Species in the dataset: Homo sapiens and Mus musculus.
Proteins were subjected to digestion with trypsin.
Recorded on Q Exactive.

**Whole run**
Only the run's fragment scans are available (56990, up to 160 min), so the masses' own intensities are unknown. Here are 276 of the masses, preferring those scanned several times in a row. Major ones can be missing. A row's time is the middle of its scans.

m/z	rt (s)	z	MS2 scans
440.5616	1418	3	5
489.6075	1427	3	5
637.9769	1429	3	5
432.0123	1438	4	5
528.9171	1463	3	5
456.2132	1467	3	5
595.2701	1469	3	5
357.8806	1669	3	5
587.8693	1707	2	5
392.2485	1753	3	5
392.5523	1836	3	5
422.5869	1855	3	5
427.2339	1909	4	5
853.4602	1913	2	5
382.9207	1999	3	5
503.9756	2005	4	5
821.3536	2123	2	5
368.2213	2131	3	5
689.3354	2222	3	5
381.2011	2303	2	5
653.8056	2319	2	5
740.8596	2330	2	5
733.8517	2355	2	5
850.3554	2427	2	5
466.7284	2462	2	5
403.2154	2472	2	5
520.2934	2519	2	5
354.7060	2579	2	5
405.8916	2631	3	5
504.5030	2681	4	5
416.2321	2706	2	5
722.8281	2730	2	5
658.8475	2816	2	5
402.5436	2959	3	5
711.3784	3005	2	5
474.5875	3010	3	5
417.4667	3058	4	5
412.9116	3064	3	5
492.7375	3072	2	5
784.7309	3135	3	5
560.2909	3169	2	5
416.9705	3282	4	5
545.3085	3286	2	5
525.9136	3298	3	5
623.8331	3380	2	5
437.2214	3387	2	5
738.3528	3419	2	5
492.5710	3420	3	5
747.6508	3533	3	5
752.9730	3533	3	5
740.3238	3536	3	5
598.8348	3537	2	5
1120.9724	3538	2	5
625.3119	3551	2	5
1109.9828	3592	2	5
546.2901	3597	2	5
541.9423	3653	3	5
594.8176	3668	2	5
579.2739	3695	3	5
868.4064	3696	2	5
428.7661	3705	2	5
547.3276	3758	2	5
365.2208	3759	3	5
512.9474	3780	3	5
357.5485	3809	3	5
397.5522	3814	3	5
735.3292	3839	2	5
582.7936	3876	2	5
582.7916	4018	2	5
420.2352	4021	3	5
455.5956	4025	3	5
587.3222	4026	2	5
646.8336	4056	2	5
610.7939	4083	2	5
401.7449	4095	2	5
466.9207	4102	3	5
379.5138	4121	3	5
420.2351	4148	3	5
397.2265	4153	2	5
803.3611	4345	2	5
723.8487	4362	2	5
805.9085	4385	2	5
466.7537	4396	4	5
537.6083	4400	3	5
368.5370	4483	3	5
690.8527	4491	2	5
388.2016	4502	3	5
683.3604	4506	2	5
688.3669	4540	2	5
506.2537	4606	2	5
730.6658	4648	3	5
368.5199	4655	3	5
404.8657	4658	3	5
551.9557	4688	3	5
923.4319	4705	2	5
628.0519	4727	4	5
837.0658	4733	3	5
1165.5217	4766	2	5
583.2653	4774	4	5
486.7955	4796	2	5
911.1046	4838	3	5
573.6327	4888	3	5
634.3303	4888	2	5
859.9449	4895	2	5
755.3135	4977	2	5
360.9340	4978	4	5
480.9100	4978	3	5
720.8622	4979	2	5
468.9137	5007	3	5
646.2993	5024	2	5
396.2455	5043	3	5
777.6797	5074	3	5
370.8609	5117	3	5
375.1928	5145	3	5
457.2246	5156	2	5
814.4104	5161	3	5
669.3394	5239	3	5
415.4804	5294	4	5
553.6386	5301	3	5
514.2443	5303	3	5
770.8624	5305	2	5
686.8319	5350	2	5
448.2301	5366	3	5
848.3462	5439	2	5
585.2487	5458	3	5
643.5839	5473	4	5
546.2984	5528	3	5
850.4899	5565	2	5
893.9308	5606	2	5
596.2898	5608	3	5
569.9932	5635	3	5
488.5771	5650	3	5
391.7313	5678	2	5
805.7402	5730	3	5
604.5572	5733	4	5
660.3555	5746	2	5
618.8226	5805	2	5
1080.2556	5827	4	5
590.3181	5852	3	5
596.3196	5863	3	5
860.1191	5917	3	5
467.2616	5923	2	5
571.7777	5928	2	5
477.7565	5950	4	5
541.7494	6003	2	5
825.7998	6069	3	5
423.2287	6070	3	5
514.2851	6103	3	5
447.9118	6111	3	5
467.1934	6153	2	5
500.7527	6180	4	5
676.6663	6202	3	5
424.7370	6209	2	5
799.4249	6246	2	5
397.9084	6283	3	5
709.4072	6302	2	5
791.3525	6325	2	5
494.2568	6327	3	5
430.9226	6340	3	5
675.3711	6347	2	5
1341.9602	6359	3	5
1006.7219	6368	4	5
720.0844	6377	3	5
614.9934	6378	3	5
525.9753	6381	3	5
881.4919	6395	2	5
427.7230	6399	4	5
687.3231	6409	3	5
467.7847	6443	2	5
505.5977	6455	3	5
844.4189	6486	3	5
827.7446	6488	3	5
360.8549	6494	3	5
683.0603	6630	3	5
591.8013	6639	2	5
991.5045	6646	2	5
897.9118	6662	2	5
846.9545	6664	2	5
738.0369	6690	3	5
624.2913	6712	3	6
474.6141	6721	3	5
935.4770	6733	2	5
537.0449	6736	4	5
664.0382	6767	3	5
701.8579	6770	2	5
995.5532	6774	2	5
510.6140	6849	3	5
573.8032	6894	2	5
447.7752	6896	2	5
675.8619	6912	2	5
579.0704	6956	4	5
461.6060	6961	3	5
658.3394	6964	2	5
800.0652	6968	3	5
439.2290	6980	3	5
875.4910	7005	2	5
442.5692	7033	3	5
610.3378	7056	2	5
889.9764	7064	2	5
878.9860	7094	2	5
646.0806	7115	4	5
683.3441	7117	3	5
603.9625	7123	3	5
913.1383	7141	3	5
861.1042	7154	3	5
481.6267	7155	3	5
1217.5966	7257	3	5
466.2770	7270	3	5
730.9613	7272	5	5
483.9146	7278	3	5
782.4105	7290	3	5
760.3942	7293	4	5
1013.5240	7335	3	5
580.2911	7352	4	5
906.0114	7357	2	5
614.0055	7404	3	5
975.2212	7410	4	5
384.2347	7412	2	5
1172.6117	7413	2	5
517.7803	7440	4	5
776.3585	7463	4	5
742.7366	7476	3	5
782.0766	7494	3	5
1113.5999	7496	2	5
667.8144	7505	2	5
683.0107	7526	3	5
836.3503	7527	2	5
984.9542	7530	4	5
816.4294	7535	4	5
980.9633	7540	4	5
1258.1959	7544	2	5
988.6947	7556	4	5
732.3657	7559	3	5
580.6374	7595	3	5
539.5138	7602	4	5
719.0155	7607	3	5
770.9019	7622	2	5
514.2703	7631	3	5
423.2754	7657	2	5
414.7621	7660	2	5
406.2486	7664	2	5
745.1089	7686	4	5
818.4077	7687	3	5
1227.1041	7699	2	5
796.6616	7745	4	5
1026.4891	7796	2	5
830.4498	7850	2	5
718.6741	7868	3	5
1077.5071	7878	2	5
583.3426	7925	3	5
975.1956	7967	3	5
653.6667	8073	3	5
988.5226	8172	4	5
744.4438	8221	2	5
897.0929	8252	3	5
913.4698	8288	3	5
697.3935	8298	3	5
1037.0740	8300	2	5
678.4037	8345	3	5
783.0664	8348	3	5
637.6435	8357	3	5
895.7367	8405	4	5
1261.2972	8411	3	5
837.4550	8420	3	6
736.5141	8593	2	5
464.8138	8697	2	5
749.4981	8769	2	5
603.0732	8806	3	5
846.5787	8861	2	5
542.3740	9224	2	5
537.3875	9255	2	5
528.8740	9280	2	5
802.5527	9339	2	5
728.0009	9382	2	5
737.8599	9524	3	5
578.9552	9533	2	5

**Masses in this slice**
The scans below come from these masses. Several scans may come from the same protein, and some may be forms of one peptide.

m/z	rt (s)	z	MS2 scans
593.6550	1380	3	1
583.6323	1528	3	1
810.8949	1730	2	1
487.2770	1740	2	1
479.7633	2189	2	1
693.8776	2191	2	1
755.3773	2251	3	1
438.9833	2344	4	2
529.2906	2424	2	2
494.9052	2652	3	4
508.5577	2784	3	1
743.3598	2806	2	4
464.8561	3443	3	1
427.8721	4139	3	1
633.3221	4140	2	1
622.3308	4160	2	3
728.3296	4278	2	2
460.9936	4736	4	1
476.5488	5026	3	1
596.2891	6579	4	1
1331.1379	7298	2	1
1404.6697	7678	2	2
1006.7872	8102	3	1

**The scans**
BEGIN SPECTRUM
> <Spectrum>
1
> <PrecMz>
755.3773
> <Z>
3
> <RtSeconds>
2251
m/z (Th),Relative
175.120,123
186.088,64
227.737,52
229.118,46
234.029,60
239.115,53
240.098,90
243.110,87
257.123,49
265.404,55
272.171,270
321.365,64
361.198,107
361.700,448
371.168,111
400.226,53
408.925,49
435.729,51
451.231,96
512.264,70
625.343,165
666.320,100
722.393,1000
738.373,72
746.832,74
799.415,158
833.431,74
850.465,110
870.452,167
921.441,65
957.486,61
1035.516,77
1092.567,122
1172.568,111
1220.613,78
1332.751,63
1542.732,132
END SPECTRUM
Rank 1: KGGGAASGGGVASSGAGGQQPPQQPR
Probability: 90%
Could also be: none found
Fragment matches: 175.12: y1, 186.09: GQ internal, 243.11: GGQ internal, 257.12: QQ internal, 272.17: y2, 361.70: y6++, 371.17: GGQQ internal, 400.23: y3, 435.73: b12++, 451.23: QQPP internal, 625.34: y5, 722.39: y6, 799.42: b11, 833.43: y7-NH3, 850.47: y7, 870.45: b12, 957.49: b13, 1035.52: y9, 1092.57: y10, 1172.57: b16, 1220.61: y12, 1542.73: b20

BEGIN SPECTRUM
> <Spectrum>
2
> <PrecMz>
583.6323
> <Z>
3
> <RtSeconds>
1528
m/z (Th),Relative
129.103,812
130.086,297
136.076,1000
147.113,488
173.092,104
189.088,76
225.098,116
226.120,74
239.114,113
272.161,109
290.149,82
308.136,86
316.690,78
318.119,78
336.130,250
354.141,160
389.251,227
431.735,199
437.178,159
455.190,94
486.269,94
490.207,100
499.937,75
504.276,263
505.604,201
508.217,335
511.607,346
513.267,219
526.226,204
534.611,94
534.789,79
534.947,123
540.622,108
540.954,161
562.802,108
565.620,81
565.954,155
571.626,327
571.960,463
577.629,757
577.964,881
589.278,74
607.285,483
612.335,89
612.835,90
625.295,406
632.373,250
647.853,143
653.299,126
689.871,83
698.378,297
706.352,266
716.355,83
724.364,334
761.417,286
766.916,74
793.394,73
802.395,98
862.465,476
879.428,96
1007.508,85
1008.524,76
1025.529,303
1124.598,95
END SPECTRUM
Rank 1: ESHTAVVYTEKDNKK
Probability: 99%
Could also be: none found
Fragment matches: 129.10: y1-H2O, 130.09: y1-NH3, 136.08: Imm-Y, 147.11: y1, 173.09: TA internal, 189.09: a2, 225.10: SH internal, 239.11: HT internal, 272.16: TAV internal, 316.69: y5++, 336.13: b3-H2O, 354.14: b3, 389.25: y3, 431.74: y7++, 437.18: b4-H2O, 455.19: b4, 486.27: y4-H2O, 504.28: y4, 508.22: b5-H2O, 511.61: y13+++, 513.27: y8++, 526.23: b5, 540.62: y14+++, 540.95: y14+++ M+1, 562.80: y9++, 577.63: precursor-H2O+++, 577.96: precursor-H2O+++ M+1, 607.29: b6-H2O, 612.34: y10++, 612.84: y10++ M+1, 625.30: b6, 632.37: y5, 647.85: y11++, 689.87: y12-NH3++, 698.38: y12++, 706.35: b7-H2O, 724.36: b7, 761.42: y6, 862.47: y7, 1007.51: y8-H2O, 1025.53: y8, 1124.60: y9

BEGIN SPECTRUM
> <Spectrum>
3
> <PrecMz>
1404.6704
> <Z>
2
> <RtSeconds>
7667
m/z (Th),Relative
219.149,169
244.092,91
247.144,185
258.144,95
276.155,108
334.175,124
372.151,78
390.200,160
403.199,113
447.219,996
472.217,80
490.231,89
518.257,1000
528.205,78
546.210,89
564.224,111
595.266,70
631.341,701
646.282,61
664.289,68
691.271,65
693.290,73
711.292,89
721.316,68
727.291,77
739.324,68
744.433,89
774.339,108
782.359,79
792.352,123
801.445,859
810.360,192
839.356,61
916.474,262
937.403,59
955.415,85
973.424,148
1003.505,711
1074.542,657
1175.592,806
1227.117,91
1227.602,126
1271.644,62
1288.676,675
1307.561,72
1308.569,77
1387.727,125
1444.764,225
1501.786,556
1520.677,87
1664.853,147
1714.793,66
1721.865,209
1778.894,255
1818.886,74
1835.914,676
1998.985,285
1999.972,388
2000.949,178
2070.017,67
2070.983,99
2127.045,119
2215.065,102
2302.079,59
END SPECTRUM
Rank 1: FVSSSSSGAYGGGYGGVLTASDGLLAGNEK
Probability: 99%
Could also be: none found
Fragment matches: 219.15: a2, 244.09: NE internal, 247.14: b2, 258.14: y2-H2O, 276.16: y2, 334.18: b3, 372.15: AGNE internal, 390.20: y3, 403.20: b4-H2O, 447.22: y4, 490.23: b5-H2O, 518.26: y5, 595.27: b6, 631.34: y6, 664.29: b7-H2O, 721.32: b8-H2O, 739.32: b8, 744.43: y7, 792.35: b9-H2O, 801.45: y8, 810.36: b9, 916.47: y9, 955.42: b10-H2O, 973.42: b10, 1003.51: y10, 1074.54: y11, 1175.59: y12, 1271.64: y13-NH3, 1288.68: y13, 1307.56: b14, 1308.57: b14 M+1, 1387.73: y14, 1444.76: y15, 1501.79: y16, 1520.68: b17, 1664.85: y17, 1721.87: y18, 1778.89: y19, 1818.89: y20-NH3, 1835.91: y20, 1998.99: y21, 1999.97: y21 M+1, 2070.02: y22, 2127.05: y23

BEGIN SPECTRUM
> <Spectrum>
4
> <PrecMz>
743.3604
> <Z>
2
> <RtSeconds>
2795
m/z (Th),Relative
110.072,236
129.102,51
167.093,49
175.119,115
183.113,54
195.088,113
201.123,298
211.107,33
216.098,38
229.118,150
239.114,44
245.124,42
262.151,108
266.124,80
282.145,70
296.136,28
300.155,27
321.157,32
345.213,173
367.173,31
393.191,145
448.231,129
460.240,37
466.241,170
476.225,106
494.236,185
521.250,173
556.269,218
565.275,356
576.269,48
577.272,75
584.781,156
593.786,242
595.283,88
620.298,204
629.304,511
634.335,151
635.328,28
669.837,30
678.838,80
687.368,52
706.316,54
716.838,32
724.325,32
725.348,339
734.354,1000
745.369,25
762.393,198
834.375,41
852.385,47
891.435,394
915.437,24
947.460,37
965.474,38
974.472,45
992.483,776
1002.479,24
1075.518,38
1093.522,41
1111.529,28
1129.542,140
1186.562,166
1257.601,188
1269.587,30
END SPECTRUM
Rank 1: EVAGHTEQLQMSR
Probability: 99%
Could also be: none found
Fragment matches: 110.07: Imm-H, 167.09: GH-CO internal, 175.12: y1, 195.09: GH internal, 201.12: a2, 211.11: b2-H2O, 229.12: b2, 239.11: HT internal, 245.12: y2-NH3, 262.15: y2, 266.12: AGH internal, 282.15: b3-H2O, 296.14: GHT internal, 300.16: b3, 367.17: AGHT internal, 393.19: y3, 466.24: a5, 476.23: b5-H2O, 494.24: b5, 521.25: y4, 556.27: y9-H2O++, 565.28: y9++, 577.27: b6-H2O, 584.78: y10-H2O++, 593.79: y10++, 595.28: b6, 620.30: y11-H2O++, 629.30: y11++, 634.34: y5, 669.84: y12-H2O++, 678.84: y12++, 706.32: b7-H2O, 724.33: b7, 734.35: precursor-H2O++, 745.37: y6-NH3, 762.39: y6, 834.38: b8-H2O, 852.39: b8, 891.44: y7, 947.46: b9-H2O, 965.47: b9, 974.47: y8-H2O, 992.48: y8, 1075.52: b10-H2O, 1093.52: b10, 1111.53: y9-H2O, 1129.54: y9, 1186.56: y10, 1257.60: y11

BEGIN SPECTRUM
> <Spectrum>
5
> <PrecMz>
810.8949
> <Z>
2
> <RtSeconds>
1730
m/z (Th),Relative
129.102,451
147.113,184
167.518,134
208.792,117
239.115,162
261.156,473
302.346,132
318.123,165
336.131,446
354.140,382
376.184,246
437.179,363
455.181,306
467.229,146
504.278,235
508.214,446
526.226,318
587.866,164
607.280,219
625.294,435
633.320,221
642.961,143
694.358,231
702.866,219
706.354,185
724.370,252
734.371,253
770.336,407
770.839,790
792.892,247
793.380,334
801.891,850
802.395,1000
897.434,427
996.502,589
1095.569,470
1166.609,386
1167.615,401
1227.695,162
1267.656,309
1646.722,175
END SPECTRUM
Compared with scan 2, this peptide measures about 128.10 Da lighter. Recurring here: scan 2's b3, b5, b6, b7 and y1. Moved by the same mass: that scan's y3 to 261.16 (y2 here), y4 to 376.18 (y3 here), y5 to 504.28 (y4 here), y6 to 633.32 (y5 here), y7 to 734.37 (y6 here).
Rank 1: ESHTAVVYTEKDNK
Probability: 99%
Could also be: none found
Fragment matches: 129.10: y1-H2O, 147.11: y1, 239.12: HT internal, 261.16: y2, 336.13: b3-H2O, 354.14: b3, 376.18: y3, 437.18: b4-H2O, 504.28: y4, 508.21: b5-H2O, 526.23: b5, 607.28: b6-H2O, 625.29: b6, 633.32: y5, 702.87: y12++, 706.35: b7-H2O, 724.37: b7, 734.37: y6, 801.89: precursor-H2O++, 802.40: precursor-NH3++, 897.43: y7, 996.50: y8, 1095.57: y9, 1166.61: y10, 1167.62: y10 M+1, 1267.66: y11

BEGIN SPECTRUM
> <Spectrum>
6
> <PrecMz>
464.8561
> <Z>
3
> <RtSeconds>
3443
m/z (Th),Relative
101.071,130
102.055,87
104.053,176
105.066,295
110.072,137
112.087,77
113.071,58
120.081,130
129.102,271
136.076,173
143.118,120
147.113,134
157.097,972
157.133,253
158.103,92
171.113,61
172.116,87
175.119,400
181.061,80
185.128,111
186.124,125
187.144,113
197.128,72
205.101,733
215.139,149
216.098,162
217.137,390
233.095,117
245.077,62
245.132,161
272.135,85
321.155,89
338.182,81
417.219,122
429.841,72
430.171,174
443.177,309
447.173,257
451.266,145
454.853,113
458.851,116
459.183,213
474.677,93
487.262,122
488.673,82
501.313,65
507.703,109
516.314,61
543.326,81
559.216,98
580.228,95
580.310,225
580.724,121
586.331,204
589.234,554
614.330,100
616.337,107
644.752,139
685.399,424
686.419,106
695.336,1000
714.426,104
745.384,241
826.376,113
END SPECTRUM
Rank 1: SQYEVMAEQNR and a calcium ion in place of two protons (+37.947 Da), position not fixed by the fragments
Probability: 90%
Could also be: none found
Fragment matches: 101.07: Imm-Q, 102.06: Imm-E, 104.05: Imm-M, 112.09: Imm-R-NH3, 136.08: Imm-Y, 175.12: y1, 216.10: b2, 272.14: y2-NH3, 417.22: y3, 443.18: y7++, 458.85: precursor-H2O+++, 459.18: precursor-NH3+++, 507.70: y8++, 580.23: y9-H2O++, 580.72: y9-NH3++, 589.23: y9++, 644.75: y10-NH3++

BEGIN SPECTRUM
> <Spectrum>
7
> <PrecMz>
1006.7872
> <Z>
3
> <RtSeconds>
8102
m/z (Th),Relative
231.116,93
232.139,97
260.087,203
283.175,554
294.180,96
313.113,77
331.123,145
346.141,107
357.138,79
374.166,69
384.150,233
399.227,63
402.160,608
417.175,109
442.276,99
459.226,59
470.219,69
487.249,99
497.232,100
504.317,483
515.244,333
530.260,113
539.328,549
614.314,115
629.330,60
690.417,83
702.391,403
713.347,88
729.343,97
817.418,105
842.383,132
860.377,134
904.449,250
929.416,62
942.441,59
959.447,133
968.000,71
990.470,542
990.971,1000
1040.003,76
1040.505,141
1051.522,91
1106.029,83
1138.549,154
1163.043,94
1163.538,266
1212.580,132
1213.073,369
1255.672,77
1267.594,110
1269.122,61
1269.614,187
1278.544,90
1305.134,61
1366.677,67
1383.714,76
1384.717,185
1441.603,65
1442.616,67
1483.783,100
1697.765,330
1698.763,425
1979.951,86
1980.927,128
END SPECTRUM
Rank 1: no confident match

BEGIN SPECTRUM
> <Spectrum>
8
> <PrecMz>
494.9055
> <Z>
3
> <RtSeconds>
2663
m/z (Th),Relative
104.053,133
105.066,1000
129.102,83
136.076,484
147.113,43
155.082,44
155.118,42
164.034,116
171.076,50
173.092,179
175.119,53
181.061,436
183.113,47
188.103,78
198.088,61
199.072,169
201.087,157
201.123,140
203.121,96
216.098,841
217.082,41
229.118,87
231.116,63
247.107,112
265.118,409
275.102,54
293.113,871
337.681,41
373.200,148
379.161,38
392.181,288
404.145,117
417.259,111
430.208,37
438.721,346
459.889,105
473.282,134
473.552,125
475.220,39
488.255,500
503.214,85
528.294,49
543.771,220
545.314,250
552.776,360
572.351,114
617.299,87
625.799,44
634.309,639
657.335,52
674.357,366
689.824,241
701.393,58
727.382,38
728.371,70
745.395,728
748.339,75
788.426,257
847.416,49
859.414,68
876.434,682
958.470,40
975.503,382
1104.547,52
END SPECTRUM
Compared with scan 6, this peptide measures about 90.15 Da heavier. Shared peaks include scan 6's b2. Shifted by that mass, divided by the ion's charge: that scan's y7++ to 488.26 (y8++ here), y8++ to 552.78 (y9++ here), y9++ to 634.31 (y10++ here).
Rank 1: SQYEVMAEQNRK
Probability: 99%
Could also be: none found
Fragment matches: 104.05: Imm-M, 129.10: y1-H2O, 136.08: Imm-Y, 147.11: y1, 173.09: AE-CO internal, 188.10: a2, 198.09: b2-H2O, 199.07: b2-NH3, 201.09: AE internal, 201.12: EV-CO internal, 203.12: VM-CO internal, 216.10: b2, 229.12: EV internal, 231.12: VM internal, 265.12: YE-CO internal, 275.10: YE-H2O internal, 293.11: YE internal, 337.68: y5++, 373.20: y6++, 379.16: b3, 392.18: YEV internal, 417.26: y3, 430.21: y7-NH3++, 438.72: y7++, 488.26: y8++, 543.77: y9-H2O++, 545.31: y4, 552.78: y9++, 625.80: y10-NH3++, 634.31: y10++, 657.34: y5-NH3, 674.36: y5, 689.82: y11-NH3++, 727.38: y6-H2O, 728.37: y6-NH3, 745.40: y6, 859.41: y7-NH3, 876.43: y7, 958.47: y8-NH3, 975.50: y8, 1104.55: y9

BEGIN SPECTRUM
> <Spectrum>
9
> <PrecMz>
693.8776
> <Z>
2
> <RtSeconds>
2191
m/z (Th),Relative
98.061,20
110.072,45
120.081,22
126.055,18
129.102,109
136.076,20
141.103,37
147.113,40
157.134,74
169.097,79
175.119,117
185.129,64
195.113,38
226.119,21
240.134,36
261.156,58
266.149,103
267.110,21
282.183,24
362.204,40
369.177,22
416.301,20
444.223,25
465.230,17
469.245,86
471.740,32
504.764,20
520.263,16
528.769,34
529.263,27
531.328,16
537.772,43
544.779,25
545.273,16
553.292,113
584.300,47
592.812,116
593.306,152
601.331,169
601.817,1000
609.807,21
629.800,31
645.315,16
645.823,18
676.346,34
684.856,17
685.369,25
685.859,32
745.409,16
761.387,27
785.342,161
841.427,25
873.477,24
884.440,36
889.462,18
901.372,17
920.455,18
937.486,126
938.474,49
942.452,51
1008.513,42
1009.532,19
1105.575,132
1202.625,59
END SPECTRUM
Rank 1: ALPPAPVQNHTNK
Probability: 99%
Could also be: none found
Fragment matches: 110.07: Imm-H, 129.10: y1-H2O, 141.10: PA-CO internal, 147.11: y1, 157.13: a2, 169.10: PA internal, 185.13: b2, 195.11: PP internal, 261.16: y2, 266.15: PPA internal, 282.18: b3, 362.20: y3, 469.25: y8++, 504.76: y9++, 544.78: y10-NH3++, 553.29: y10++, 592.81: y11-H2O++, 593.31: y11-NH3++, 601.82: y11++, 685.37: precursor-NH3++, 920.46: y8-NH3, 937.49: y8, 1105.58: y10, 1202.63: y11

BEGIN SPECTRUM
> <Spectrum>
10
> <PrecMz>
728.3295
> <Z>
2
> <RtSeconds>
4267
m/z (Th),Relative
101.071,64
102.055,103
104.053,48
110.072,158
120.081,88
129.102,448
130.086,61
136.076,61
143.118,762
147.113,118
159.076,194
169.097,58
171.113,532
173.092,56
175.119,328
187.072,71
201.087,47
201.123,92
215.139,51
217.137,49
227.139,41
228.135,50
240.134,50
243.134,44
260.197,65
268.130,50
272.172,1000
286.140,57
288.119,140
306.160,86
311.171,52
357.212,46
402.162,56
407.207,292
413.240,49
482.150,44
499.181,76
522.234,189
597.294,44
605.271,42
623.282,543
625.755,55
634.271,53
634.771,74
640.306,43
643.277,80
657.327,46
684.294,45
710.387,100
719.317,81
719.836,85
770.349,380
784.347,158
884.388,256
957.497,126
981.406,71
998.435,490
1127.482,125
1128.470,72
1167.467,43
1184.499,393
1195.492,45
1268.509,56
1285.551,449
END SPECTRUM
Rank 1: AVTGENNFTDTMR
Probability: 99%
Could also be: none found
Fragment matches: 102.06: Imm-E, 104.05: Imm-M, 120.08: Imm-F, 143.12: a2, 159.08: TG internal, 171.11: b2, 175.12: y1, 187.07: GE internal, 201.12: VT internal, 288.12: TGE internal, 306.16: y2, 311.17: b4-H2O, 402.16: TGEN internal, 407.21: y3, 522.23: y4, 605.27: y5-H2O, 623.28: y5, 634.27: y11-H2O++, 634.77: y11-H2O++ M+1, 643.28: y11++, 684.29: y12-NH3++, 770.35: y6, 884.39: y7, 981.41: y8-NH3, 998.44: y8, 1127.48: y9, 1167.47: y10-NH3, 1184.50: y10, 1285.55: y11

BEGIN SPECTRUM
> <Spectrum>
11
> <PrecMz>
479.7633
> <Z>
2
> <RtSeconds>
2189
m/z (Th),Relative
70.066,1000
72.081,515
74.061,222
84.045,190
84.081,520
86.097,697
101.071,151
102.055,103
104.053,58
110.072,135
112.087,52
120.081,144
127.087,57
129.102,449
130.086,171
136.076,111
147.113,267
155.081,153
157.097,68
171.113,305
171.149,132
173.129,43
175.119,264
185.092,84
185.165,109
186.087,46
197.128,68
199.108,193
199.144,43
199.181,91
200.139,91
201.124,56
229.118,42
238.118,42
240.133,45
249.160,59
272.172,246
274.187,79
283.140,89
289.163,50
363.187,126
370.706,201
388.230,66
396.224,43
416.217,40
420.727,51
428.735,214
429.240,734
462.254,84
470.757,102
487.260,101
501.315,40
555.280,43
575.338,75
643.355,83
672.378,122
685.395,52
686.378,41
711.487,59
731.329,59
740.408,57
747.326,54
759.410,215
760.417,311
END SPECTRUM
Rank 1: TPGQIVSEK
Probability: 99%
Could also be: none found
Fragment matches: 70.07: Imm-P, 72.08: Imm-V, 74.06: a1, 84.05: Imm-E-H2O, 84.08: Imm-K-NH3, 86.10: Imm-L/I, 101.07: Imm-Q, 102.06: Imm-E, 127.09: PG-CO internal, 129.10: y1-H2O, 130.09: y1-NH3, 147.11: y1, 155.08: PG internal, 171.11: a2, 186.09: GQ internal, 199.11: b2, 238.12: b3-H2O, 283.14: PGQ internal, 363.19: y3, 396.22: PGQI internal, 420.73: y8-NH3++, 429.24: y8++, 462.25: y4, 470.76: precursor-H2O++, 575.34: y5, 685.40: y6-H2O, 686.38: y6-NH3, 760.42: y7

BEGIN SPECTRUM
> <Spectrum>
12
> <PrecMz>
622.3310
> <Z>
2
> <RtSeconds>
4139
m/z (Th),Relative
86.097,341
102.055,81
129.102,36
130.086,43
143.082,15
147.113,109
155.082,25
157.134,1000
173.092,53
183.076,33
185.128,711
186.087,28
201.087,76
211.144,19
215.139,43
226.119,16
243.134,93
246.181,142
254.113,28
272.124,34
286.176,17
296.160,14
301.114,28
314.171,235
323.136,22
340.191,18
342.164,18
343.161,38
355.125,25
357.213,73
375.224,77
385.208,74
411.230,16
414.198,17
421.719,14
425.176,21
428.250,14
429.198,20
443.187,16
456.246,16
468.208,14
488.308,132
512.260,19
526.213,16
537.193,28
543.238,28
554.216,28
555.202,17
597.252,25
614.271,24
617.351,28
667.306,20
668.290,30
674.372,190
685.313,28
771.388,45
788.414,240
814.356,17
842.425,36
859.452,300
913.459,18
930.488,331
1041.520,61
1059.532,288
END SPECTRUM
Rank 1: ALEAANGELEVK
Probability: 98%
Could also be: none found
Fragment matches: 86.10: Imm-L/I, 102.06: Imm-E, 129.10: y1-H2O, 130.09: y1-NH3, 143.08: AA internal, 147.11: y1, 157.13: a2, 173.09: EA-CO internal, 183.08: EA-H2O internal, 185.13: b2, 186.09: AN internal, 201.09: EA internal, 215.14: LE-CO internal, 243.13: LE internal, 246.18: y2, 254.11: EAA-H2O internal, 272.12: EAA internal, 286.18: a3, 296.16: b3-H2O, 301.11: NGE internal, 314.17: b3, 357.21: y3-H2O, 375.22: y3, 385.21: b4, 414.20: NGEL internal, 421.72: y8-NH3++, 428.25: a5, 429.20: GELE internal, 456.25: b5, 488.31: y4, 617.35: y5, 674.37: y6, 771.39: y7-NH3, 788.41: y7, 842.43: y8-NH3, 859.45: y8, 913.46: y9-NH3, 930.49: y9, 1041.52: y10-H2O, 1059.53: y10

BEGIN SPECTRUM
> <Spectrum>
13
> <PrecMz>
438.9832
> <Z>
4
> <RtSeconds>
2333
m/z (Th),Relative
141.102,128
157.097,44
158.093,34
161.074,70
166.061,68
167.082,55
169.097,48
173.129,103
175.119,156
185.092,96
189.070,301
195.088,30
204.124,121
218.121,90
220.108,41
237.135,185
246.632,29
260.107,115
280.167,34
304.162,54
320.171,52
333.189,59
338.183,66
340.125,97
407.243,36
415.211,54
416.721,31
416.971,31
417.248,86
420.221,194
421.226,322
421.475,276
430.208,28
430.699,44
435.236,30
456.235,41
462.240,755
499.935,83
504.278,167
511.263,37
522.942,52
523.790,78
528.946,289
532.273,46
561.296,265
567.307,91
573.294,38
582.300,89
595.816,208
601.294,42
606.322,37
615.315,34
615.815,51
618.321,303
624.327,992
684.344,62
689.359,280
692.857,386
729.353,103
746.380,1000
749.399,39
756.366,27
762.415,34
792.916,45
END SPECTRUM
Rank 1: APSIHGGSGGR(+14.02)GVSVSSAR
Probability: 85%
Could also be: none found
Fragment matches: 141.10: a2, 157.10: GV internal, 158.09: y1-NH3, 167.08: PS-H2O internal, 169.10: b2, 175.12: y1, 185.09: PS internal, 195.09: HG internal, 320.17: SIH-H2O internal, 333.19: y3, 338.18: SIH internal, 420.22: y4, 421.23: y18++++, 421.48: y18++++ M+1, 435.24: PSIH internal, 462.24: y15+++, 499.94: y16+++, 523.79: y11++, 528.95: y17+++, 561.30: y18+++, 567.31: y12++, 595.82: y13++, 606.32: y6, 615.32: y14-H2O++, 615.82: y14-NH3++, 624.33: y14++, 684.34: y15-NH3++, 692.86: y15++, 749.40: y16++, 762.42: y8, 792.92: y17++

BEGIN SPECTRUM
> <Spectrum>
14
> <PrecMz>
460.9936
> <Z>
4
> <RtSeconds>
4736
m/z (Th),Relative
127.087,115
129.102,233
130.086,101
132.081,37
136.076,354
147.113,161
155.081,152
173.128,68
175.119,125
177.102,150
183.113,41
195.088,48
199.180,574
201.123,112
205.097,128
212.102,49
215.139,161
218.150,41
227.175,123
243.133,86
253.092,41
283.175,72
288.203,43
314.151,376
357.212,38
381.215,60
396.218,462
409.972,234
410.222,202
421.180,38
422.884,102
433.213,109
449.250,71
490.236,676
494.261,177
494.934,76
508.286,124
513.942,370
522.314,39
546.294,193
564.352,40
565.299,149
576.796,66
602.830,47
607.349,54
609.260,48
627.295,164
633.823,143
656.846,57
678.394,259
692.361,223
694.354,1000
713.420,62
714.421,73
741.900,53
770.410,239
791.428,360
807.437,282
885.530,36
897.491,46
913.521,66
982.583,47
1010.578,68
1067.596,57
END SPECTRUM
Rank 1: FGPGVAFR(+14.02)APSIHGGSGGR
Probability: 80%
Could also be: none found
Fragment matches: 175.12: y1, 177.10: a2, 205.10: b2, 212.10: GPG internal, 314.15: y7++, 409.97: y17++++, 410.22: y17++++ M+1, 433.21: y5, 490.24: y6, 494.93: y15+++, 513.94: y16+++, 546.29: y17+++, 565.30: y18+++, 627.30: y7, 656.85: y13++, 692.36: y14++, 741.90: y15++, 770.41: y16++

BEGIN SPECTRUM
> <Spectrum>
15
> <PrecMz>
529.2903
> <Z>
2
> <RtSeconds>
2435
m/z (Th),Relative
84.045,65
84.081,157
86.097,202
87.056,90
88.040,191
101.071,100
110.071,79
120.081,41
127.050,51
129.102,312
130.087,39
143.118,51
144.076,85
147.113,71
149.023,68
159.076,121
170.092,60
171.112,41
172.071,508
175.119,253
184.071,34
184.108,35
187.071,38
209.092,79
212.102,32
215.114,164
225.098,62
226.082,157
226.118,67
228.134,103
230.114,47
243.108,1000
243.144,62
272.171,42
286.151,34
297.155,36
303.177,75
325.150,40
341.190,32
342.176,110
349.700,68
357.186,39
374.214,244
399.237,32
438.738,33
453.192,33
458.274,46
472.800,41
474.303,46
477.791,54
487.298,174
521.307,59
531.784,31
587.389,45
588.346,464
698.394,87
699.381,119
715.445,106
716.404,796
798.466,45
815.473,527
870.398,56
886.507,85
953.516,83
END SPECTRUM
Rank 1: NGAVQTIAQR
Probability: 99%
Could also be: none found
Fragment matches: 84.05: Imm-Q-NH3, 86.10: Imm-L/I, 87.06: a1, 101.07: Imm-Q, 143.12: AV-CO internal, 144.08: a2, 171.11: AV internal, 172.07: b2, 175.12: y1, 212.10: QT-H2O internal, 215.11: a3, 225.10: b3-H2O, 226.08: b3-NH3, 228.13: VQ internal, 230.11: QT internal, 243.11: b3, 286.15: y2-NH3, 303.18: y2, 325.15: b4-NH3, 342.18: b4, 349.70: y6-H2O++, 357.19: y3-NH3, 374.21: y3, 399.24: y7-H2O++, 487.30: y4, 588.35: y5, 698.39: y6-H2O, 699.38: y6-NH3, 716.40: y6, 815.47: y7, 886.51: y8

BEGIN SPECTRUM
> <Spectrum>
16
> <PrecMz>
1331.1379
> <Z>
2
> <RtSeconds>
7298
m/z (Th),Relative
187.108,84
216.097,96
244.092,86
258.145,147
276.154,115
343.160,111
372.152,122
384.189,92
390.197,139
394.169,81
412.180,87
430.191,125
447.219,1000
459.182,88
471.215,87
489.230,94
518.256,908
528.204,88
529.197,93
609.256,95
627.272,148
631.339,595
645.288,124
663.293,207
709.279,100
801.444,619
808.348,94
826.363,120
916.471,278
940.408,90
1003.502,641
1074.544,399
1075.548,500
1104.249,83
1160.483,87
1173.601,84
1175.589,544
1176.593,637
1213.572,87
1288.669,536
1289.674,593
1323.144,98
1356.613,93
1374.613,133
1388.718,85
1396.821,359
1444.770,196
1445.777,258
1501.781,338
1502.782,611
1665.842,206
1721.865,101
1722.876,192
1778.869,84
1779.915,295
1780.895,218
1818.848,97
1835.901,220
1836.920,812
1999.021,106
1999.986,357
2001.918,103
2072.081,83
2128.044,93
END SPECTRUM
Relative to scan 3, this peptide measures about 147.07 Da lighter. The peaks in common include scan 3's y10, y11, y12, y13, y15, y16, y18 and y20. Shifted by that mass: that scan's b3 to 187.11 (b2 here), b9 to 663.29 (b8 here), b10 to 826.36 (b9 here), b14 to 1160.48 (b13 here).
Rank 1: VSSSSSGAYGGGYGGVLTASDGLLAGNEK
Probability: 99%
Could also be: none found
Fragment matches: 187.11: b2, 216.10: SGA internal, 244.09: NE internal, 258.15: y2-H2O, 276.15: y2, 343.16: b4-H2O, 372.15: AGNE internal, 390.20: y3, 430.19: b5-H2O, 447.22: y4, 518.26: y5, 631.34: y6, 645.29: b8-H2O, 663.29: b8, 801.44: y8, 808.35: b9-H2O, 826.36: b9, 916.47: y9, 1003.50: y10, 1074.54: y11, 1075.55: y11 M+1, 1160.48: b13, 1175.59: y12, 1176.59: y12 M+1, 1288.67: y13, 1289.67: y13 M+1, 1444.77: y15, 1445.78: y15 M+1, 1501.78: y16, 1502.78: y16 M+1, 1721.87: y18, 1722.88: y18 M+1, 1835.90: y20

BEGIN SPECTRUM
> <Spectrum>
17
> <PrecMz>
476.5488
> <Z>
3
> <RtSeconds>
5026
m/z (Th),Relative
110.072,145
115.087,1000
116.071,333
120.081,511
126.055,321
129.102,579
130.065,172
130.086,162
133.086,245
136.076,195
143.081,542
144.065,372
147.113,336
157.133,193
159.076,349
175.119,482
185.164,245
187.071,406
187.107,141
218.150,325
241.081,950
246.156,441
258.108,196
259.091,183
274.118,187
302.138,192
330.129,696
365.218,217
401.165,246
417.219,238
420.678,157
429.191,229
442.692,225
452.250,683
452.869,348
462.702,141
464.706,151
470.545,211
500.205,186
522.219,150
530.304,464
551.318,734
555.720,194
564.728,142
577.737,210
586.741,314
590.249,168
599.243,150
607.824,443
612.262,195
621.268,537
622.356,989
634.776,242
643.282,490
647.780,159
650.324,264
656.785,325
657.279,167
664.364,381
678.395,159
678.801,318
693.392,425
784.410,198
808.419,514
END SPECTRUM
Rank 1: AALEDTLAETEAR plus a calcium ion in place of two protons (+37.947 Da), site not determined
Probability: 90%
Could also be: none found
Fragment matches: 115.09: a2, 143.08: b2, 175.12: y1, 246.16: y2, 429.19: y11+++, 452.87: y12+++, 470.55: precursor-H2O+++, 522.22: y9++, 577.74: y10-H2O++, 586.74: y10++, 643.28: y11++, 678.80: y12++

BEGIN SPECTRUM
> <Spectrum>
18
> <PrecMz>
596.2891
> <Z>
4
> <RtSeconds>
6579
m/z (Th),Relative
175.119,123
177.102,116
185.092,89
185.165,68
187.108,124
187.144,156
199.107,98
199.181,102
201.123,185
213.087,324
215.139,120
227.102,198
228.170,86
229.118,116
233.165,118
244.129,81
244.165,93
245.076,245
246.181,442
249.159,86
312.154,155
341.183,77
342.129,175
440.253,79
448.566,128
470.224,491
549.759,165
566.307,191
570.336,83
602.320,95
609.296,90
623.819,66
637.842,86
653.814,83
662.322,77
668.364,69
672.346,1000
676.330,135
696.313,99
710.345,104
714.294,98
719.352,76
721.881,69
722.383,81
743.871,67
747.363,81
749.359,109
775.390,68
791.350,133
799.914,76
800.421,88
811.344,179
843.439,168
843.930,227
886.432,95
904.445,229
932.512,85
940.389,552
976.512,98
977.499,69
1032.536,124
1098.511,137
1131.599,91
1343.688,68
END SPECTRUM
Rank 1: KDPEPEDEVPDVKLDWEDVK
Probability: 99%
Could also be: none found
Fragment matches: 185.09: DP-CO internal, 201.12: EV-CO internal, 213.09: DP internal, 227.10: b2-NH3, 228.17: y2-H2O, 229.12: EV internal, 244.13: b2, 245.08: ED internal, 246.18: y2, 312.15: VPD internal, 341.18: b3, 342.13: DPE internal, 440.25: PDVK internal, 448.57: y11+++, 470.22: b4, 566.31: y9++, 623.82: y10++, 668.36: PDVKLD internal, 672.35: y11++, 676.33: y5, 696.31: b6, 721.88: y12++, 722.38: y12++ M+1, 791.35: y6, 811.34: b7, 886.43: y7-H2O, 904.45: y7, 940.39: b8, 1032.54: y8, 1131.60: y9, 1343.69: y11

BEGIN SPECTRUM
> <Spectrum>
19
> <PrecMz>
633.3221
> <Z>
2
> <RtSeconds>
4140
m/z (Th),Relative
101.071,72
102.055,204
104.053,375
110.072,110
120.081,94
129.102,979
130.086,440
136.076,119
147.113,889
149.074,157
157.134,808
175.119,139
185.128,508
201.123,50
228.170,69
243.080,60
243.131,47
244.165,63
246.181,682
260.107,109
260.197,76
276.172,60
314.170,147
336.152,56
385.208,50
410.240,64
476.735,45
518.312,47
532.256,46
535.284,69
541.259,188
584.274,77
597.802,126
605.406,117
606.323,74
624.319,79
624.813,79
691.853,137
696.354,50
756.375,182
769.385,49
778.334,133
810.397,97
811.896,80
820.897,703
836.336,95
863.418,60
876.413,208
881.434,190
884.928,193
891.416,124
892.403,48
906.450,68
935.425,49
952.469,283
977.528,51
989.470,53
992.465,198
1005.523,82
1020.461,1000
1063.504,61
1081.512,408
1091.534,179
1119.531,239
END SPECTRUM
Compared with scan 12, the neutral mass is about 21.98 Da heavier. The peaks in common include that scan's b2, b3, b4, y1 and y2. Shifted by that mass: that scan's y6 to 696.35, y7 to 810.40, y8 to 881.43, y9 to 952.47, y10 to 1081.51.
Rank 1: ALEAANGELEVK with a sodium ion in place of a proton (+21.982 Da) (unlocalised)
Probability: 90%
Could also be: none found
Fragment matches: 102.06: Imm-E, 129.10: y1-H2O, 130.09: y1-NH3, 147.11: y1, 157.13: a2, 185.13: b2, 228.17: y2-H2O, 246.18: y2, 314.17: b3, 385.21: b4, 476.74: y9++, 532.26: y10-H2O++, 541.26: y10++, 597.80: y11++, 624.32: precursor-H2O++, 624.81: precursor-NH3++, 696.35: y6, 778.33: b8, 810.40: y7, 863.42: y8-H2O, 881.43: y8, 891.42: b9, 952.47: y9, 992.47: a10, 1020.46: b10, 1063.50: y10-H2O, 1081.51: y10, 1091.53: a11, 1119.53: b11

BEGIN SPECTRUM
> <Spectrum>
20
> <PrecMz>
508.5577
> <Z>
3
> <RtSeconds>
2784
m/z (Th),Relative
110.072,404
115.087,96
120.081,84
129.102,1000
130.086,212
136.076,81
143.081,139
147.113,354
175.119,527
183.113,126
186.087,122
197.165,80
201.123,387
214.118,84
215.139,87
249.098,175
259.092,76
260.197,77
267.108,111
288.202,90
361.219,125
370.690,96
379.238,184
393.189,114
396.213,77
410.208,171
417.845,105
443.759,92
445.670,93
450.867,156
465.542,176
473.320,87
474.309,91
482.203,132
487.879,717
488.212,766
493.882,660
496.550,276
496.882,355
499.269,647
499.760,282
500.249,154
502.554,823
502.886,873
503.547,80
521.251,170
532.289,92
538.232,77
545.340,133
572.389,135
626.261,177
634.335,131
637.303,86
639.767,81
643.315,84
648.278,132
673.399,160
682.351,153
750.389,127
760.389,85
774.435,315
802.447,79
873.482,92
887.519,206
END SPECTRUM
Rank 1: EVAGHTEQLQMSR plus a calcium ion in place of two protons (+37.947 Da), site not determined
Probability: 40%
Could also be: none found
Fragment matches: 110.07: Imm-H, 175.12: y1, 201.12: a2, 393.19: y3, 445.67: b8++, 465.54: y12+++, 502.55: precursor-H2O+++, 502.89: precursor-NH3+++, 521.25: y4, 634.34: y5, 639.77: y11-NH3++, 648.28: y11++

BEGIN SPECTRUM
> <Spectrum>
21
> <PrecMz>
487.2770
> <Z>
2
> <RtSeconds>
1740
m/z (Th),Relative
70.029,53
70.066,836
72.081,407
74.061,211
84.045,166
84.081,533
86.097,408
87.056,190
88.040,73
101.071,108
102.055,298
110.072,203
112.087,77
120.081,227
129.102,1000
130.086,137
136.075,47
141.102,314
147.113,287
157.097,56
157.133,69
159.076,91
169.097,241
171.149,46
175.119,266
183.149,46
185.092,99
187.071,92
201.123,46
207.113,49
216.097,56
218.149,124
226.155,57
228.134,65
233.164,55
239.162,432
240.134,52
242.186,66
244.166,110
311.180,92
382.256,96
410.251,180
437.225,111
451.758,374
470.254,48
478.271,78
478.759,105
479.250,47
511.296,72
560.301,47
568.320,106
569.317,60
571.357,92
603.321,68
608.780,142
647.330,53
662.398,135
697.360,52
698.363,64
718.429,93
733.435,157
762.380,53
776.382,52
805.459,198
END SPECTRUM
Rank 1: APSFAQKPK
Probability: 99%
Could also be: none found
Fragment matches: 70.07: Imm-P, 84.05: Imm-Q-NH3, 84.08: Imm-K-NH3, 101.07: Imm-Q, 120.08: Imm-F, 129.10: y1-H2O, 130.09: y1-NH3, 141.10: a2, 147.11: y1, 169.10: b2, 226.16: y2-H2O, 228.13: a3, 244.17: y2, 451.76: y8++, 478.27: precursor-H2O++, 478.76: precursor-NH3++, 571.36: y5, 718.43: y6, 805.46: y7
Further peaks fit a co-eluting peptide: RPGVTGENSNEVAK, charge 3, m/z 486.58; its peaks: 218.15: y2, 311.18: b3, 410.25: b4, 511.30: b5, 560.30: y5, 568.32: b6, 697.36: b7

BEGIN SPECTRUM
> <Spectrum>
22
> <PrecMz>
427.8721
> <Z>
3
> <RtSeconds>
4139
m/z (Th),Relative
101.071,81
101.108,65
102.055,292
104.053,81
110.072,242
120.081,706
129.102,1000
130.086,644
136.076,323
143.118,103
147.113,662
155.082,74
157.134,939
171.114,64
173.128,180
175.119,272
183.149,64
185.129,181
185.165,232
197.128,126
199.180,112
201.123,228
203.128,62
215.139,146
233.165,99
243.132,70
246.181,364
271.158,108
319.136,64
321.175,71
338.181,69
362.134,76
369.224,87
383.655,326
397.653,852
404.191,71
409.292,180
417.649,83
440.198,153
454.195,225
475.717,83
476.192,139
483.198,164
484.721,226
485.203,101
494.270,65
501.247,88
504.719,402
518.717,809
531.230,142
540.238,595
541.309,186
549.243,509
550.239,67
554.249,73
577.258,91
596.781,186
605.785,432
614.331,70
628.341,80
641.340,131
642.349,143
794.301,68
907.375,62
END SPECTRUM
Compared with scan 12, the neutral mass is about 37.95 Da heavier. The peaks in common include scan 12's b2, y1 and y2.
Rank 1: ALEAANGELEVK with a calcium ion in place of two protons (+37.947 Da) (unlocalised)
Probability: 90%
Could also be: none found
Fragment matches: 101.11: Imm-K, 102.06: Imm-E, 129.10: y1-H2O, 130.09: y1-NH3, 147.11: y1, 157.13: a2, 185.13: b2, 246.18: y2, 404.19: y11+++, 540.24: y10-H2O++, 549.24: y10++, 596.78: y11-H2O++, 605.79: y11++, 794.30: b8, 907.38: b9

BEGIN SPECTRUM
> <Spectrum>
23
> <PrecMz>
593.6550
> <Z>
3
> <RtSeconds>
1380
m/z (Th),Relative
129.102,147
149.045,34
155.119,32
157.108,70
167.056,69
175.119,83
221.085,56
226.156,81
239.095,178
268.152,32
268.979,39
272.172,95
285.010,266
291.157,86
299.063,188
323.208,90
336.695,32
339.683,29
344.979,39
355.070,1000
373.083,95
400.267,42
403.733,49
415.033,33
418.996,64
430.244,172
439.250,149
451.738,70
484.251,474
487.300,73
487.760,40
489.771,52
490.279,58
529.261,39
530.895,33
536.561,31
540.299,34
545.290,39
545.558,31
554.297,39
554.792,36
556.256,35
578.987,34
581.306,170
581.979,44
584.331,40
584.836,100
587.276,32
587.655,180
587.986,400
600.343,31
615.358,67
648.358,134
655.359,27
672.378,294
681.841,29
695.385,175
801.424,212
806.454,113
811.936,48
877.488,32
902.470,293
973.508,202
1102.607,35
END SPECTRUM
Rank 1: RPTEPPKATEGQSKPR
Probability: 99%
Could also be: none found
Fragment matches: 157.11: y1-H2O, 175.12: y1, 226.16: PK internal, 272.17: y2, 291.16: b5++, 323.21: PPK internal, 336.70: y6++, 339.68: b6++, 400.27: y3, 403.73: b7++, 430.24: b8-H2O++, 439.25: b8++, 451.74: y8++, 484.25: b4, 487.30: y4, 489.77: b9++, 545.29: b10-H2O++, 554.30: b10++, 581.31: b5, 587.66: precursor-H2O+++, 587.99: precursor-NH3+++, 615.36: y5, 648.36: y12++, 655.36: y6-NH3, 672.38: y6, 681.84: b13-NH3++, 801.42: y7, 806.45: b7, 811.94: y15++, 877.49: b8, 902.47: y8, 973.51: y9

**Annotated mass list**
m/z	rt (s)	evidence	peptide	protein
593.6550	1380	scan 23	RPTEPPKATEGQSKPR	FAM193A
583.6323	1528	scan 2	ESHTAVVYTEKDNKK	HCFC1
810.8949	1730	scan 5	ESHTAVVYTEKDNK	HCFC1
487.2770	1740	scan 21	APSFAQKPK	GAK
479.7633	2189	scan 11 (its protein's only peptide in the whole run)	TPGQIVSEK	GATB (rests on one peptide)
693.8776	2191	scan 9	ALPPAPVQNHTNK	FAM193A
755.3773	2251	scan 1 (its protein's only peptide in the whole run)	KGGGAASGGGVASSGAGGQQPPQQPR	TOB2 (rests on one peptide)
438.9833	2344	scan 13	APSIHGGSGGR(+14.02)GVSVSSAR	KRT19 (or a close relative)
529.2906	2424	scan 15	NGAVQTIAQR	MRPS5
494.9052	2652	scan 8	SQYEVMAEQNRK	KRT19 (or a close relative)
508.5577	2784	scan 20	EVAGHTEQLQMSR and a calcium ion in place of two protons (+37.947 Da), position not fixed by the fragments (only a guess)	KRT19 (or a close relative), if the peptide is right
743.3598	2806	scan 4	EVAGHTEQLQMSR	KRT19 (or a close relative)
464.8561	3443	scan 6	SQYEVMAEQNR + a calcium ion in place of two protons (+37.947 Da) (site open)	KRT19 (or a close relative)
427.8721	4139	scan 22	ALEAANGELEVK with a calcium ion in place of two protons (+37.947 Da) (unlocalised)	KRT19 (or a close relative)
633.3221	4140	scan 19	ALEAANGELEVK and a sodium ion in place of a proton (+21.982 Da), position not fixed by the fragments	KRT19 (or a close relative)
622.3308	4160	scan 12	ALEAANGELEVK	KRT19 (or a close relative)
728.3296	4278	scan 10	AVTGENNFTDTMR	FAM193A
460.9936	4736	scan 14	FGPGVAFR(+14.02)APSIHGGSGGR (uncertain)	KRT19 (or a close relative), if the peptide is right
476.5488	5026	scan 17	AALEDTLAETEAR with a calcium ion in place of two protons (+37.947 Da) (unlocalised)	KRT19 (or a close relative)
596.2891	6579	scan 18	KDPEPEDEVPDVKLDWEDVK	MRPS5
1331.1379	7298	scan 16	VSSSSSGAYGGGYGGVLTASDGLLAGNEK	KRT19 (or a close relative)
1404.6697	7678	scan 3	FVSSSSSGAYGGGYGGVLTASDGLLAGNEK	KRT19 (or a close relative)
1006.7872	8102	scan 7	not assigned	-

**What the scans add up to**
- Scans 2 and 5: 2 peptides of Host cell factor 1 (HCFC1, P51610). These scans cover residues 201-215 of its 2035 residues.
- Scans 3, 4, 6, 8, 12, 13, 16, 17, 19 and 22: 8 peptides of Keratin, type I cytoskeletal 19 (KRT19, P08727). These scans cover residues 33-81, 100-111, 254-265, 281-293 and 318-330 of its 400 residues. Scans 14 and 20 may belong here too.
- Scans 9, 10 and 23: 3 peptides of Protein FAM193A (FAM193A, P78312). These scans cover residues 178-190, 487-499 and 1062-1077 of its 1265 residues.
- Scans 15 and 18: 2 peptides of Small ribosomal subunit protein uS5m (MRPS5, P82675). These scans cover residues 151-160 and 393-412 of its 430 residues.